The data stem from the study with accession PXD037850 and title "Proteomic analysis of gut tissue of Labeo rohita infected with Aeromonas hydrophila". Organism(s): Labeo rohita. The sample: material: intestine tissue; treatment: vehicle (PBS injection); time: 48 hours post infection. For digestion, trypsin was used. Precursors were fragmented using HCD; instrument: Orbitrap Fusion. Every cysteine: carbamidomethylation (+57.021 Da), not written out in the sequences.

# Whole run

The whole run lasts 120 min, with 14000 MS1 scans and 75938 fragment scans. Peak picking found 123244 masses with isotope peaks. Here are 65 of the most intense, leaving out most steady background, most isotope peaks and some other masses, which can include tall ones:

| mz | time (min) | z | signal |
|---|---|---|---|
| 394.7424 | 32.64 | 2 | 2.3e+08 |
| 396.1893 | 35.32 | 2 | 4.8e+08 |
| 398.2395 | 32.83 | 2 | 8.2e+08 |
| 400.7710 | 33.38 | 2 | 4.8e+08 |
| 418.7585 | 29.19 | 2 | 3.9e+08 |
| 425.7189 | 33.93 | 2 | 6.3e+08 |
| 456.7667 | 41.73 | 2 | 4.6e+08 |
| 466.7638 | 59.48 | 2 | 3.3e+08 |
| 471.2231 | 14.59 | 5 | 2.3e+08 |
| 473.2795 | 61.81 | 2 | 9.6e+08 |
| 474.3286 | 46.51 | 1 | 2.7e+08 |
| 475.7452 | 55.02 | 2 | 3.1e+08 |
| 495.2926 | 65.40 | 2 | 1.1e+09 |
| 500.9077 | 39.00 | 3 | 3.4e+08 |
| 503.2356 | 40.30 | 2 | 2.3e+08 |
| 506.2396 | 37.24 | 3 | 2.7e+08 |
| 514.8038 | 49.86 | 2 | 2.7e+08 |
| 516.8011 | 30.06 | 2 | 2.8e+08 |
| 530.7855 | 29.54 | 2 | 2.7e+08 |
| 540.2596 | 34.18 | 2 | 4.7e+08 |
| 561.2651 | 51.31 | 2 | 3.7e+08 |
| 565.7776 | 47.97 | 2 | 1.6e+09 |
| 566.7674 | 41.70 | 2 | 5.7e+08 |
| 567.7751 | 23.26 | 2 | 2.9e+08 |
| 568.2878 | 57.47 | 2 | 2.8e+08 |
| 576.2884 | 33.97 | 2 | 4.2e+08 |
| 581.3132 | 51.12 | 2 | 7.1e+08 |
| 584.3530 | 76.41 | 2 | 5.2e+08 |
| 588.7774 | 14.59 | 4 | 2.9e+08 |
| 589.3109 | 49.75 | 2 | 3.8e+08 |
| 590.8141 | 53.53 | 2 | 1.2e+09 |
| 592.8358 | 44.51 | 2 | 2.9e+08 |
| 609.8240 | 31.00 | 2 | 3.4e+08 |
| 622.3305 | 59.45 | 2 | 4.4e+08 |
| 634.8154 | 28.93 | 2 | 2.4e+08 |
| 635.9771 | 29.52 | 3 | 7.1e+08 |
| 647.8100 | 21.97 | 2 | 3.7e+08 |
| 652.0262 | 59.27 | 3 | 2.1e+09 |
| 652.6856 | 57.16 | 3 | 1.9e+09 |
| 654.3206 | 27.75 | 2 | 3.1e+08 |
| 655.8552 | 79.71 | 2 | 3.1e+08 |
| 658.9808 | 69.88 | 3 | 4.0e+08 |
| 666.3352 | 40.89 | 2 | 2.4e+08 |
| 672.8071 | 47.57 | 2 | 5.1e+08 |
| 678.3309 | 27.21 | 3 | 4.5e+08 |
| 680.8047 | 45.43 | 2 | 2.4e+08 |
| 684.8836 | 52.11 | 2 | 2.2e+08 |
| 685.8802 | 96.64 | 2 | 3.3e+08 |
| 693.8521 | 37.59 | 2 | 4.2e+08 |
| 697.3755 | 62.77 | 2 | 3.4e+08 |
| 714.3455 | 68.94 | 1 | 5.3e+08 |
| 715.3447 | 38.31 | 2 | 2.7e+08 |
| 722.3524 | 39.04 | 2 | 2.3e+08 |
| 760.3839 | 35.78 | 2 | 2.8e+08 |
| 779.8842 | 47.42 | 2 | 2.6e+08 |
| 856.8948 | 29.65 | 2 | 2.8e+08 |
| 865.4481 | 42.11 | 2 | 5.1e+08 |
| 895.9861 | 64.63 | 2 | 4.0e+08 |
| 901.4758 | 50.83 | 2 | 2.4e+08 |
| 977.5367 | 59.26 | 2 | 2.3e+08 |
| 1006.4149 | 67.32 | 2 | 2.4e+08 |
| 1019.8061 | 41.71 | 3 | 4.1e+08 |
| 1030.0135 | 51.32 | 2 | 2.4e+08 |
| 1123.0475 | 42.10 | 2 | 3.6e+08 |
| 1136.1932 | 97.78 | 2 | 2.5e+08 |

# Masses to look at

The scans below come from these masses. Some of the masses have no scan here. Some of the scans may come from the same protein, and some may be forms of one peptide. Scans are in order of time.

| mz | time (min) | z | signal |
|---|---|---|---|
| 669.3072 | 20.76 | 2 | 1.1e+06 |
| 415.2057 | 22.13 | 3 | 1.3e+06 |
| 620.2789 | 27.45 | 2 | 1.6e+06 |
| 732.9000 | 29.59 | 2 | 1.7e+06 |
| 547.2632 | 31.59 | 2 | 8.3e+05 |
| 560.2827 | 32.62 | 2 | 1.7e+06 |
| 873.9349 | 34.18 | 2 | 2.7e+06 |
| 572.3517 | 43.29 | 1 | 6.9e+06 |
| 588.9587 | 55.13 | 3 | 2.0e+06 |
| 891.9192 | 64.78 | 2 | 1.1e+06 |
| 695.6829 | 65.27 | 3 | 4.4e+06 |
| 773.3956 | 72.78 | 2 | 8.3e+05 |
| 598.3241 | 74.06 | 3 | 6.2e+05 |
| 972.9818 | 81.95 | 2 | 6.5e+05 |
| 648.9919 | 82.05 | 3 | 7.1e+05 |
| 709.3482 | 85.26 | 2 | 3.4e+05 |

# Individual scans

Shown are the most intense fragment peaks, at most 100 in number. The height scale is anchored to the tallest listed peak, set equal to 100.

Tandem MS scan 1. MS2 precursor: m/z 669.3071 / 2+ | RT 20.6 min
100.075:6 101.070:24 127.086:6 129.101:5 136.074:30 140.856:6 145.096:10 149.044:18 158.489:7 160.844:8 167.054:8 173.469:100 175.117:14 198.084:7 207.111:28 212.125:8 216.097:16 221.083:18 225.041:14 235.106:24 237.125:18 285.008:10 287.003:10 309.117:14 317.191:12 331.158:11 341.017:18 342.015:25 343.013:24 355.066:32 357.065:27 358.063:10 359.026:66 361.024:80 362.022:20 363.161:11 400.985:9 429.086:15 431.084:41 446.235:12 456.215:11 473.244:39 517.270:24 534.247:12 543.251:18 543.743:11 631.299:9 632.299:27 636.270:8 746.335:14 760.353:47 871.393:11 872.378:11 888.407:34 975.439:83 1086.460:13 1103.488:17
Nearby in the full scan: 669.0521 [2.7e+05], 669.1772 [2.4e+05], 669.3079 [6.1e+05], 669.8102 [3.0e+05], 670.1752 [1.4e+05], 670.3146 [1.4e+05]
Plausible peptides:
- YAQSQQDAEAAR: near certain
Source protein: UBX domain-containing protein 4 (H4Q32_026591, A0ABQ8LCD9)
Ion assignments: 175.12 [y1]; 317.19 [y3]; 446.24 [y4]; 517.27 [y5]; 632.30 [y6]; 760.35 [y7]; 888.41 [y8]; 975.44 [y9]; 1103.49 [y10]; 235.11 [b2]; 363.16 [b3]; 871.39 [y8-NH3]; 1086.46 [y10-NH3]; 543.25 [y10-H2O++]; 543.74 [y10-NH3++]; 207.11 [a2]; 101.07 [imm. Q]; 136.07 [imm. Y]

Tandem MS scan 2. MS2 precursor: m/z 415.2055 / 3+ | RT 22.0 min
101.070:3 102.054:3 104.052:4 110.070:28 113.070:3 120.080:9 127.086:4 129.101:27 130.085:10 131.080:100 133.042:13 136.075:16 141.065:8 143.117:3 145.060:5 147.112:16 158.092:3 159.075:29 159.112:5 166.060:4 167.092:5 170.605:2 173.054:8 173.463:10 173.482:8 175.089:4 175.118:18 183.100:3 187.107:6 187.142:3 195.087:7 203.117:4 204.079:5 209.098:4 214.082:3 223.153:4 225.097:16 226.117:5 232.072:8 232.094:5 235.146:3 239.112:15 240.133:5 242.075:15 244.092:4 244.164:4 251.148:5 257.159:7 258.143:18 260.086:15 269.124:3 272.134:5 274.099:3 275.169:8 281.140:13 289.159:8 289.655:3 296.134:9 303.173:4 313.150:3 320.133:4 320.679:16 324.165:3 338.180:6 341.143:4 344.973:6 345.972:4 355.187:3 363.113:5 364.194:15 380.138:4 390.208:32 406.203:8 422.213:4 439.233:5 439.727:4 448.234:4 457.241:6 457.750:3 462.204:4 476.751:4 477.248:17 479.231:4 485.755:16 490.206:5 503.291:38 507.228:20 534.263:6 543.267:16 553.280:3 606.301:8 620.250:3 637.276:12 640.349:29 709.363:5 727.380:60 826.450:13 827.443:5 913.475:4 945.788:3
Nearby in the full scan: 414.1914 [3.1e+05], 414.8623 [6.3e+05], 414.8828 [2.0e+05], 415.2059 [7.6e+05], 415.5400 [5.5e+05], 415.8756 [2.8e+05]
Plausible peptides:
- SADGSVSHITNR: near certain
Source protein: Smoothelin isoform X1 (ROHU_017647, A0A498NBN5)
Ion assignments: 175.12 [y1]; 289.16 [y2]; 390.21 [y3]; 503.29 [y4]; 640.35 [y5]; 320.68 [y5++]; 727.38 [y6]; 364.19 [y6++]; 826.45 [y7]; 913.48 [y8]; 457.24 [y8++]; 485.76 [y9++]; 543.27 [y10++]; 159.08 [b2]; 274.10 [b3]; 158.09 [y1-NH3]; 272.13 [y2-NH3]; 709.36 [y6-H2O]; 355.19 [y6-H2O++]; 448.23 [y8-H2O++]; 476.75 [y9-H2O++]; 534.26 [y10-H2O++]; 141.07 [b2-H2O]; 131.08 [a2]; 145.06 [int GS]; 159.11 [int SV-CO]; 173.05 [int DG]; 187.11 [int SV]; 223.15 [int HI-CO]; 225.10 [int SH]; 242.08 [int DGS-H2O]; 244.09 [int ADG]; 251.15 [int HI]; 260.09 [int DGS]; 324.17 [int VSH]; 338.18 [int SHI]; 110.07 [imm. H]
Likely interfering peptide: THGPNVCAMQK [z=3] - 147.11 [y1]; 239.11 [b2]; 275.17 [y2]; 296.13 [b3]; 477.25 [y4]; 507.23 [b5]; 637.28 [y5]

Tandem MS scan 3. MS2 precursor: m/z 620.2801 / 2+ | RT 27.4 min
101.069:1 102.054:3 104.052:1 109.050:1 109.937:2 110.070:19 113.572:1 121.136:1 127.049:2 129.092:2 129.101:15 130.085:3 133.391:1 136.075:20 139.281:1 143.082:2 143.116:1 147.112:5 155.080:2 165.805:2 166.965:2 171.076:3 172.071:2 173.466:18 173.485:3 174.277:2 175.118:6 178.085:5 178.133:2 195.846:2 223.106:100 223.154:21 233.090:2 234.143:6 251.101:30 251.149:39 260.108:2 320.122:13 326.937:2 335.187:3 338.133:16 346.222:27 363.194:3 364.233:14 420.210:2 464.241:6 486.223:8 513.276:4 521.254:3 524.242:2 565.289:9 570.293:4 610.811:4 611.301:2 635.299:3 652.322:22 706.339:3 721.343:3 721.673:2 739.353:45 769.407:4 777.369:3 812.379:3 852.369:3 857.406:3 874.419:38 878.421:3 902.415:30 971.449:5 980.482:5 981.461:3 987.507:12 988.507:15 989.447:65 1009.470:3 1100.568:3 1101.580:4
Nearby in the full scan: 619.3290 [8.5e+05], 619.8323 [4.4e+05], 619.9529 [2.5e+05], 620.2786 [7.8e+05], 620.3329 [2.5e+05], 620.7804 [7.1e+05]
Plausible peptides:
- SYSYSSTTSTR: near certain
Source protein: Smoothelin isoform X1 (ROHU_017647, A0A498NBN5)
Ion assignments: 175.12 [y1]; 363.19 [y3]; 464.24 [y4]; 565.29 [y5]; 652.32 [y6]; 739.35 [y7]; 902.42 [y8]; 989.45 [y9]; 251.10 [b2]; 338.13 [b3]; 635.30 [y6-NH3]; 721.34 [y7-H2O]; 486.22 [y9-H2O++]; 233.09 [b2-H2O]; 320.12 [b3-H2O]; 223.11 [a2]; 136.08 [imm. Y]
Likely interfering peptide: HLIPAANTGESK [z=2] - 147.11 [y1]; 234.14 [y2]; 251.15 [b2]; 364.23 [b3]; 521.25 [y5]; 777.37 [y8]; 874.42 [y9]; 987.51 [y10]

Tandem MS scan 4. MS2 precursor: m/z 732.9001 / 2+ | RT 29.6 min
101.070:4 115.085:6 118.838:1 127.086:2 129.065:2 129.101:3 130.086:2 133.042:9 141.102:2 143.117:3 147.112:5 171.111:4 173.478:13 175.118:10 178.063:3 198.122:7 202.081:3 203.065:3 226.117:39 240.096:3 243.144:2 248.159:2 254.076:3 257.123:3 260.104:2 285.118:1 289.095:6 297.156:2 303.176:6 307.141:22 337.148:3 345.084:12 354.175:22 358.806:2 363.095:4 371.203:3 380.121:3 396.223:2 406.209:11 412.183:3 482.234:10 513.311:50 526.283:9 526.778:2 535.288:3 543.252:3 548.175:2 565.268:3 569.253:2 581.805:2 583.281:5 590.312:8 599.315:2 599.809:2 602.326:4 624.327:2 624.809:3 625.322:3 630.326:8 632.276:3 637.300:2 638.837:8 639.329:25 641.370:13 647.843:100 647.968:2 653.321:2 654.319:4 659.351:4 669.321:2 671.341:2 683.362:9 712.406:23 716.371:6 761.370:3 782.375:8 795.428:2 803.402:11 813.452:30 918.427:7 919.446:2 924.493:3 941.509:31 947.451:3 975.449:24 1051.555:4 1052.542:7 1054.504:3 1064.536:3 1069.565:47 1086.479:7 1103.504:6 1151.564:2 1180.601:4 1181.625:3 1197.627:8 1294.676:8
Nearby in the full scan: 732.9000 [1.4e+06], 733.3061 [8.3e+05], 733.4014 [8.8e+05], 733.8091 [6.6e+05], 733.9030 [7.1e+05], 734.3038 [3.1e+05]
Plausible peptides:
- VAPQQQTAQPIQR: near certain
Source protein: Transport Sec31A-like protein (ROHU_011496, A0A498LU62)
Ion assignments: 175.12 [y1]; 303.18 [y2]; 513.31 [y4]; 641.37 [y5]; 712.41 [y6]; 813.45 [y7]; 941.51 [y8]; 1069.57 [y9]; 535.29 [y9++]; 1197.63 [y10]; 599.32 [y10++]; 1294.68 [y11]; 647.84 [y11++]; 683.36 [y12++]; 171.11 [b2]; 396.22 [b4]; 924.49 [y8-NH3]; 1051.56 [y9-H2O]; 1052.54 [y9-NH3]; 526.28 [y9-H2O++]; 526.78 [y9-NH3++]; 1180.60 [y10-NH3]; 590.31 [y10-H2O++]; 638.84 [y11-H2O++]; 639.33 [y11-NH3++]; 143.12 [a2]; 198.12 [int PQ-CO]; 226.12 [int PQ]; 257.12 [int QQ]; 297.16 [int APQ]; 354.18 [int PQQ]; 482.23 [int PQQQ]; 583.28 [int PQQQT]; 654.32 [int PQQQTA]; 101.07 [imm. Q]
Likely interfering peptide: DSCQGDSGGPVVCK [z=2] - 147.11 [y1]; 203.07 [b2]; 307.14 [y2]; 363.10 [b3]; 406.21 [y3]; 548.18 [b5]; 602.33 [y5]; 659.35 [y6]; 716.37 [y7]; 803.40 [y8]; 918.43 [y9]; 975.45 [y10]; 1103.50 [y11]

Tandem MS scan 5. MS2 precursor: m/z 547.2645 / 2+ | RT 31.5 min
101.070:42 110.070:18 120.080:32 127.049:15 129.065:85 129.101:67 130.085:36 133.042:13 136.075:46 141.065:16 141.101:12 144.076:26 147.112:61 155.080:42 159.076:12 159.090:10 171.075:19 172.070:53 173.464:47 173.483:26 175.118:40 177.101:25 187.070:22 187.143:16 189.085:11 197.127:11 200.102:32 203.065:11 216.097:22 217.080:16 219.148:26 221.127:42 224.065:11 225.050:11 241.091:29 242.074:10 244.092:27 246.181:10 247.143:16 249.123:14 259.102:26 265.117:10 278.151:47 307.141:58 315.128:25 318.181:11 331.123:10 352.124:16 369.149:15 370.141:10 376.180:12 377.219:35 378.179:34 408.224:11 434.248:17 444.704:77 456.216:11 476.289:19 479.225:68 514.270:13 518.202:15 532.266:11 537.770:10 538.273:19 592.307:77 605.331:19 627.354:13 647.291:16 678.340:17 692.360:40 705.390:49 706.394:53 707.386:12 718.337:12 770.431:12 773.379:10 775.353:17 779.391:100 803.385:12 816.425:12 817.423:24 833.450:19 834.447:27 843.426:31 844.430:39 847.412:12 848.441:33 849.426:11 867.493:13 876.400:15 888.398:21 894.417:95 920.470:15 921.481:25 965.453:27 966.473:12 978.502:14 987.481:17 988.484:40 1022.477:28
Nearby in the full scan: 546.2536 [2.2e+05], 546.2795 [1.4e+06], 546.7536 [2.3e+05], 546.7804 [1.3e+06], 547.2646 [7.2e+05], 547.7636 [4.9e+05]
Plausible peptides:
- AGADSSEVVMK: near certain
Source protein: Smoothelin isoform X1 (ROHU_017647, A0A498NBN5)
Ion assignments: 147.11 [y1]; 278.15 [y2]; 377.22 [y3]; 476.29 [y4]; 605.33 [y5]; 692.36 [y6]; 779.39 [y7]; 894.42 [y8]; 965.45 [y9]; 1022.48 [y10]; 129.07 [b2]; 200.10 [b3]; 315.13 [b4]; 129.10 [y1-H2O]; 130.09 [y1-NH3]; 876.40 [y8-H2O]; 101.07 [a2]; 244.09 [int GAD]; 331.12 [int GADS]

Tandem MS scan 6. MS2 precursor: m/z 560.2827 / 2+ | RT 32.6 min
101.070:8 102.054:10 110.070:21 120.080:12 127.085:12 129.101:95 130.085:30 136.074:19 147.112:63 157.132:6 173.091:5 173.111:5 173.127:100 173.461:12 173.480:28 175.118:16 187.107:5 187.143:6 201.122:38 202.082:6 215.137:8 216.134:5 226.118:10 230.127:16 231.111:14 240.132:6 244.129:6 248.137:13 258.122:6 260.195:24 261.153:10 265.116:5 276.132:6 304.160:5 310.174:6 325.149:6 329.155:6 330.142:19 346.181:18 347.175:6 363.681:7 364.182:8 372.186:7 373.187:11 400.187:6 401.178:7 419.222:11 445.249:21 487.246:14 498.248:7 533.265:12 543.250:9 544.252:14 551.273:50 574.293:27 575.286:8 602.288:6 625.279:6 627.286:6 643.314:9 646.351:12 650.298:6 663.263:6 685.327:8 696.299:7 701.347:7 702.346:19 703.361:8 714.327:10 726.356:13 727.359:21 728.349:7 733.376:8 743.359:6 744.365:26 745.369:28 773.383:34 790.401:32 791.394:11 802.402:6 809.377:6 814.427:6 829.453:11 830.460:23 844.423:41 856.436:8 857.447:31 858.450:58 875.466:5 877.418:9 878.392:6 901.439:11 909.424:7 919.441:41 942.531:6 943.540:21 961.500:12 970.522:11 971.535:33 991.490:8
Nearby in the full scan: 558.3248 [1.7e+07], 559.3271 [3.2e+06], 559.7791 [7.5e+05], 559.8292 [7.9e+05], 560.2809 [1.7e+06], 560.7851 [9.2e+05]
Plausible peptides:
- QFAAQEVGNR: near certain
Source protein: UBX domain-containing protein 4 (H4Q32_026591, A0ABQ8LCD9)
Ion assignments: 175.12 [y1]; 346.18 [y3]; 445.25 [y4]; 574.29 [y5]; 702.35 [y6]; 773.38 [y7]; 844.42 [y8]; 991.49 [y9]; 276.13 [b2]; 347.18 [b3]; 685.33 [y6-NH3]; 487.25 [y9-H2O++]; 258.12 [b2-H2O]; 329.16 [b3-H2O]; 330.14 [b3-NH3]; 401.18 [b4-NH3]; 101.07 [a1]; 248.14 [a2]; 551.27 [prec-H2O++]; 102.05 [imm. E]; 120.08 [imm. F]

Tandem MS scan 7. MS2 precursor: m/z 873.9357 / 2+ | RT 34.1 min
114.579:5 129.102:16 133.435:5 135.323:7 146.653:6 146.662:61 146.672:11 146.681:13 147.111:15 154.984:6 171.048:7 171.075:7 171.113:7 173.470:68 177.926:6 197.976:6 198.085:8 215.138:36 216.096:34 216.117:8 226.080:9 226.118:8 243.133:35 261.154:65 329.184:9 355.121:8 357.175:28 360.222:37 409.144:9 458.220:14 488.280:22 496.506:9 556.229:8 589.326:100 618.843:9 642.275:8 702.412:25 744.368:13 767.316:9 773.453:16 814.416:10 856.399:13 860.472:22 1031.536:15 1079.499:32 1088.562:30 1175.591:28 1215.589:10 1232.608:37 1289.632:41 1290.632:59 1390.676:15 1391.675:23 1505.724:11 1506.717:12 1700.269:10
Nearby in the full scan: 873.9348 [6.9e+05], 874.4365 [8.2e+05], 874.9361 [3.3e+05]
Plausible peptides:
- LENTGGSGGNSAITQVNK: near certain
Source protein: Smoothelin isoform X1 (ROHU_017647, A0A498NBN5)
Ion assignments: 147.11 [y1]; 261.15 [y2]; 360.22 [y3]; 488.28 [y4]; 589.33 [y5]; 702.41 [y6]; 773.45 [y7]; 860.47 [y8]; 1031.54 [y10]; 1088.56 [y11]; 1175.59 [y12]; 1232.61 [y13]; 1289.63 [y14]; 1390.68 [y15]; 243.13 [b2]; 357.18 [b3]; 458.22 [b4]; 129.10 [y1-H2O]; 1215.59 [y13-NH3]; 642.28 [b7-NH3]; 215.14 [a2]; 329.18 [a3]; 198.09 [int NT-H2O]; 216.10 [int NT]; 1290.63 [y14 isotope]; 1391.68 [y15 isotope]

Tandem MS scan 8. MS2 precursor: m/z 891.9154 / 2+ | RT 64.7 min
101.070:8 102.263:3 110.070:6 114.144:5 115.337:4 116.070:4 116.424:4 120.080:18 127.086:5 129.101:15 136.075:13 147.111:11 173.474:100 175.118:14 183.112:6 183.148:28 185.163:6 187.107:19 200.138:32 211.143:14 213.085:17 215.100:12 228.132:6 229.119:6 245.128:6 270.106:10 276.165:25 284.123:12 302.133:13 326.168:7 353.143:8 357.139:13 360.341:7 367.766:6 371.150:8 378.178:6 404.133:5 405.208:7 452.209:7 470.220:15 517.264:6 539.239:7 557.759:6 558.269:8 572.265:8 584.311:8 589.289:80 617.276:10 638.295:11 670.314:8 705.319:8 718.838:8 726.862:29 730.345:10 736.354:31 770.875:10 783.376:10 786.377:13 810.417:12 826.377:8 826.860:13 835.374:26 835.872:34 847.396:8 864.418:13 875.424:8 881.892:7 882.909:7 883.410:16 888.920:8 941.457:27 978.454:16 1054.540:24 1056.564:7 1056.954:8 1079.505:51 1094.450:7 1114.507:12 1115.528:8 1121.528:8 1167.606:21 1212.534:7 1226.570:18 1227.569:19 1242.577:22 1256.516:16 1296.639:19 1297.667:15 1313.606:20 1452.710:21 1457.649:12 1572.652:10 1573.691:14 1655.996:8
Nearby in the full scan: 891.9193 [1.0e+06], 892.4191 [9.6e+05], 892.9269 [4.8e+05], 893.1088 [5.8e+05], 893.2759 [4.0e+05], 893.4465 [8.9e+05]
Plausible peptides:
- LPDGSSFTNQFPSETR: near certain
Source protein: UBX domain-containing protein 4 (H4Q32_026591, A0ABQ8LCD9)
Ion assignments: 175.12 [y1]; 276.17 [y2]; 405.21 [y3]; 589.29 [y5]; 736.35 [y6]; 864.42 [y7]; 978.45 [y8]; 1079.51 [y9]; 1226.57 [y10]; 1313.61 [y11]; 1457.65 [y13]; 835.37 [y15++]; 211.14 [b2]; 326.17 [b3]; 470.22 [b5]; 572.27 [y5-NH3]; 847.40 [y7-NH3]; 826.86 [y15-NH3++]; 452.21 [b5-H2O]; 539.24 [b6-H2O]; 183.15 [a2]; 882.91 [prec-H2O++]; 883.41 [prec-NH3++]; 270.11 [int PDG]; 357.14 [int PDGS]; 101.07 [imm. Q]; 120.08 [imm. F]; 835.87 [y15++ isotope]; 1227.57 [y10 isotope]

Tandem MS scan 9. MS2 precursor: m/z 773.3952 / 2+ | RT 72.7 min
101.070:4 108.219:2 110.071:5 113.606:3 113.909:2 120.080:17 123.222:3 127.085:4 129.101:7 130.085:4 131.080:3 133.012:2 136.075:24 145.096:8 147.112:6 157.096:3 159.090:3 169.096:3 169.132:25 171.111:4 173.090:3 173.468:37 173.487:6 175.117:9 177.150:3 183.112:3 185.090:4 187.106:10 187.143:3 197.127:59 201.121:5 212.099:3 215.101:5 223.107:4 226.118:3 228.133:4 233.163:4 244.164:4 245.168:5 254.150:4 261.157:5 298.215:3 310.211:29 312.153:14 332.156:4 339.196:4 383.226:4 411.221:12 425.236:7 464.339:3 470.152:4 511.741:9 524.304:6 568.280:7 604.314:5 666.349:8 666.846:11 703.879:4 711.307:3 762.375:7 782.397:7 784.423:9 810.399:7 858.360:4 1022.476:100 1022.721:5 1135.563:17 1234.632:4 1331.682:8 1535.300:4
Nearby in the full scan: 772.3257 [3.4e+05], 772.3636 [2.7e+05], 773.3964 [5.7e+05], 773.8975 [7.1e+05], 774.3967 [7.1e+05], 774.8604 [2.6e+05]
Plausible peptides:
- DVPVLPN(deam)GSSMTSIK: near certain
Source protein: Smoothelin isoform X1 (ROHU_017647, A0A498NBN5)
Ion assignments: 147.11 [y1]; 666.35 [y6]; 810.40 [y8]; 1022.48 [y10]; 511.74 [y10++]; 1135.56 [y11]; 568.28 [y11++]; 1234.63 [y12]; 1331.68 [y13]; 215.10 [b2]; 312.15 [b3]; 411.22 [b4]; 524.30 [b5]; 129.10 [y1-H2O]; 130.09 [y1-NH3]; 187.11 [a2]; 383.23 [a4]; 310.21 [int PVL]; 425.24 [int VLPN(deam)]

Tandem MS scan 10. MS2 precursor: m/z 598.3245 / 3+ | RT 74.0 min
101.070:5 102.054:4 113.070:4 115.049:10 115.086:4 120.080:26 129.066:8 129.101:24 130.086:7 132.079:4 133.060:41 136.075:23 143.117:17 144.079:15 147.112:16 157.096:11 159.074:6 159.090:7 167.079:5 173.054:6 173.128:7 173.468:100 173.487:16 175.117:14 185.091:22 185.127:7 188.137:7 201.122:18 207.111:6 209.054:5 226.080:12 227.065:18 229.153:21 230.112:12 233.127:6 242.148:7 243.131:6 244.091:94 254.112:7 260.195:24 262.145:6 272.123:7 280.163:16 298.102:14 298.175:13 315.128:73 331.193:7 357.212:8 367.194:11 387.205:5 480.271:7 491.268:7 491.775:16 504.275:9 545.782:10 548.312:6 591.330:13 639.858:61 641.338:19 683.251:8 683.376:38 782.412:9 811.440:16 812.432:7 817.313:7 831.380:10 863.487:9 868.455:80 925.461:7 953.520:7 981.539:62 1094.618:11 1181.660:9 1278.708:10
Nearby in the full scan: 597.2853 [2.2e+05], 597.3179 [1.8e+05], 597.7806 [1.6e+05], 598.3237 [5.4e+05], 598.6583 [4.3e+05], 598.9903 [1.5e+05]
Plausible peptides:
- DQALSPSILGGLHEISR: near certain
Source protein: Transport Sec31A-like protein (ROHU_011496, A0A498LU62)
Ion assignments: 175.12 [y1]; 262.15 [y2]; 504.28 [y4]; 641.34 [y5]; 811.44 [y7]; 868.46 [y8]; 981.54 [y9]; 491.27 [y9++]; 1094.62 [y10]; 1181.66 [y11]; 591.33 [y11++]; 1278.71 [y12]; 639.86 [y12++]; 683.38 [y13++]; 244.09 [b2]; 315.13 [b3]; 226.08 [b2-H2O]; 227.07 [b2-NH3]; 298.10 [b3-NH3]; 115.05 [int GG]; 157.10 [int SP-CO]; 167.08 [int SP-H2O]; 173.13 [int LS-CO]; 185.09 [int SP]; 185.13 [int AL]; 201.12 [int LS]; 243.13 [int EI]; 254.11 [int SPS-H2O]; 272.12 [int SPS]; 280.16 [int LSP-H2O]; 298.18 [int LSP]; 101.07 [imm. Q]; 102.05 [imm. E]

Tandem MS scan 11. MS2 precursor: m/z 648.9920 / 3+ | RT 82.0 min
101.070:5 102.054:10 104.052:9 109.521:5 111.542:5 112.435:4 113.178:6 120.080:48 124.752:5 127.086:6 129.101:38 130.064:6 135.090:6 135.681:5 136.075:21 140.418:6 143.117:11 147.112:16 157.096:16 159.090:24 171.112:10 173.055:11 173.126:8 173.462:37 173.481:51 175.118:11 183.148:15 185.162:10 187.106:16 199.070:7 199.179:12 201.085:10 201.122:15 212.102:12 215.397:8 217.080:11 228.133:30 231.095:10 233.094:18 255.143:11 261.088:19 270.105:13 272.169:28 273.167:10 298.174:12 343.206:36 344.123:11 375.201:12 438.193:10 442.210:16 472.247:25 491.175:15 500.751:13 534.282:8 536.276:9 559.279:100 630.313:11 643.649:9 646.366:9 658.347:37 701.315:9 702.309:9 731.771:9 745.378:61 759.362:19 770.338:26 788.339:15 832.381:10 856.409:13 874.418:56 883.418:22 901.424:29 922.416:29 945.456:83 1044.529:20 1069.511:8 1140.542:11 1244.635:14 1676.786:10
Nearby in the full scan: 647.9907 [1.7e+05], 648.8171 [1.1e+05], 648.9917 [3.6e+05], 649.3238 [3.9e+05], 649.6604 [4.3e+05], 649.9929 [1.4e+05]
Plausible peptides:
- METEPISLVAESVSEAPR: near certain
Source protein: Smoothelin isoform X1 (ROHU_017647, A0A498NBN5)
Ion assignments: 175.12 [y1]; 272.17 [y2]; 343.21 [y3]; 472.25 [y4]; 559.28 [y5]; 658.35 [y6]; 745.38 [y7]; 874.42 [y8]; 945.46 [y9]; 1044.53 [y10]; 1244.64 [y12]; 261.09 [b2]; 491.18 [b4]; 701.32 [b6]; 788.34 [b7]; 901.42 [b8]; 255.14 [y2-NH3]; 856.41 [y8-H2O]; 344.12 [b3-H2O]; 770.34 [b7-H2O]; 883.42 [b8-H2O]; 233.09 [a2]; 143.12 [int VA-CO]; 171.11 [int VA]; 173.13 [int IS-CO]; 187.11 [int SV]; 199.07 [int ES-H2O]; 201.09 [int AE]; 201.12 [int IS]; 217.08 [int ES]; 231.10 [int ET]; 298.17 [int PIS]; 102.05 [imm. E]; 104.05 [imm. M]

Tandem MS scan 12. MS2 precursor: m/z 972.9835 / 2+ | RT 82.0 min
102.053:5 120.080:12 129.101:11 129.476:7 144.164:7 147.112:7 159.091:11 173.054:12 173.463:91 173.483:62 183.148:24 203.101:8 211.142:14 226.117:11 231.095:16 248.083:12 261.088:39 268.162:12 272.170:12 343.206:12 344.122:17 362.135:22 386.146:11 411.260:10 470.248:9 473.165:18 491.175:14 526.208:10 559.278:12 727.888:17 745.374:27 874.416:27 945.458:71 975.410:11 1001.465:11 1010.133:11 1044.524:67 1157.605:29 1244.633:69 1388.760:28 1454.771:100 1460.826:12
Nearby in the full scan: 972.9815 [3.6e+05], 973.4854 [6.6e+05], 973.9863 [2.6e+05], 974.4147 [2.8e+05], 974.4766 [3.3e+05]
Same neutral mass as scan 11, in a different charge state and at about the same time. The peaks in common include scan 11's y2, y3, y5, y7, y8, y9, y10 and y12.
Plausible peptides:
- METEPISLVAESVSEAPR: near certain
Source protein: Smoothelin isoform X1 (ROHU_017647, A0A498NBN5)
Ion assignments: 272.17 [y2]; 343.21 [y3]; 559.28 [y5]; 745.37 [y7]; 874.42 [y8]; 945.46 [y9]; 1044.52 [y10]; 1157.61 [y11]; 1244.63 [y12]; 1454.77 [y14]; 727.89 [y14++]; 261.09 [b2]; 362.14 [b3]; 491.18 [b4]; 344.12 [b3-H2O]; 473.17 [b4-H2O]; 183.15 [int PI-CO]; 203.10 [int ET-CO]; 211.14 [int PI]; 231.10 [int ET]; 411.26 [int PISL]; 102.05 [imm. E]

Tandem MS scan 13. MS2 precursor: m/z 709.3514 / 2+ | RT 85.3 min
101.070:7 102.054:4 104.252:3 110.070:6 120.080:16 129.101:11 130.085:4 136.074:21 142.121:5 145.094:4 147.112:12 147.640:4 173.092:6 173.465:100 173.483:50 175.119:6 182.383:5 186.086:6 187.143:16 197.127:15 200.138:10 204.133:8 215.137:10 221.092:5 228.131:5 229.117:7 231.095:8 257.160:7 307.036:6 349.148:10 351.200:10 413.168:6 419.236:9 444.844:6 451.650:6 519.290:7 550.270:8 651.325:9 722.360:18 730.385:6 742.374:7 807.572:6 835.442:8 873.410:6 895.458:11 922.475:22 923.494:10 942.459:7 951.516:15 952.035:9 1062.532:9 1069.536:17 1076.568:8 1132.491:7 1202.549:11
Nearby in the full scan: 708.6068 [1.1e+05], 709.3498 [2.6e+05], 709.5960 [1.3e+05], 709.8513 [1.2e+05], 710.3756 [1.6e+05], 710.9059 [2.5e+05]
Plausible peptides:
- YGQFSLATMFPR: near certain
Source protein: UBX domain-containing protein 4 (H4Q32_026591, A0ABQ8LCD9)
Ion assignments: 175.12 [y1]; 419.24 [y3]; 550.27 [y4]; 651.33 [y5]; 722.36 [y6]; 835.44 [y7]; 922.48 [y8]; 1069.54 [y9]; 221.09 [b2]; 349.15 [b3]; 101.07 [imm. Q]; 120.08 [imm. F]; 136.07 [imm. Y]

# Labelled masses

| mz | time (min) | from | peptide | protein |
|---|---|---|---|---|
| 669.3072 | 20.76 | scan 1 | YAQSQQDAEAAR | UBX domain-containing protein 4 (A0ABQ8LCD9) |
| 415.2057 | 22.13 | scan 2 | SADGSVSHITNR | Smoothelin isoform X1 (A0A498NBN5) |
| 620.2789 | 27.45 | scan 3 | SYSYSSTTSTR | Smoothelin isoform X1 (A0A498NBN5) |
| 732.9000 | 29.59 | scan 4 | VAPQQQTAQPIQR | Transport Sec31A-like protein (A0A498LU62) |
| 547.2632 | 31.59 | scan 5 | AGADSSEVVMK | Smoothelin isoform X1 (A0A498NBN5) |
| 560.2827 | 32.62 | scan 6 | QFAAQEVGNR | UBX domain-containing protein 4 (A0ABQ8LCD9) |
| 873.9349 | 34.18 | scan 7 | LENTGGSGGNSAITQVNK | Smoothelin isoform X1 (A0A498NBN5) |
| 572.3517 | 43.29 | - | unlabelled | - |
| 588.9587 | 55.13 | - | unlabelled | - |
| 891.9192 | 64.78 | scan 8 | LPDGSSFTNQFPSETR | UBX domain-containing protein 4 (A0ABQ8LCD9) |
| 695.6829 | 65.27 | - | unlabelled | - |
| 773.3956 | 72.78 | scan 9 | DVPVLPN(deam)GSSMTSIK | Smoothelin isoform X1 (A0A498NBN5) |
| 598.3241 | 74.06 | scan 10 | DQALSPSILGGLHEISR | Transport Sec31A-like protein (A0A498LU62) |
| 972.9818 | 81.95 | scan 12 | METEPISLVAESVSEAPR | Smoothelin isoform X1 (A0A498NBN5) |
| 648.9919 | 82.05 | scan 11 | METEPISLVAESVSEAPR | Smoothelin isoform X1 (A0A498NBN5) |
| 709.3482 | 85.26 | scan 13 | YGQFSLATMFPR | UBX domain-containing protein 4 (A0ABQ8LCD9) |

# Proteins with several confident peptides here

- Scans 1, 6, 8 and 13: 4 peptides of UBX domain-containing protein 4 (H4Q32_026591, A0ABQ8LCD9). These scans cover residues 272-283, 315-330 and 336-357 of its 531 residues.
- Scans 2, 3, 5, 7, 9, 11 and 12: 6 peptides of Smoothelin isoform X1 (ROHU_017647, A0A498NBN5). These scans cover residues 184-216, 293-303, 308-319, 352-362 and 416-433 of its 568 residues.
- Scans 4 and 10: 2 peptides of Transport Sec31A-like protein (ROHU_011496, A0A498LU62). These scans cover residues 332-344 and 957-973 of its 1018 residues.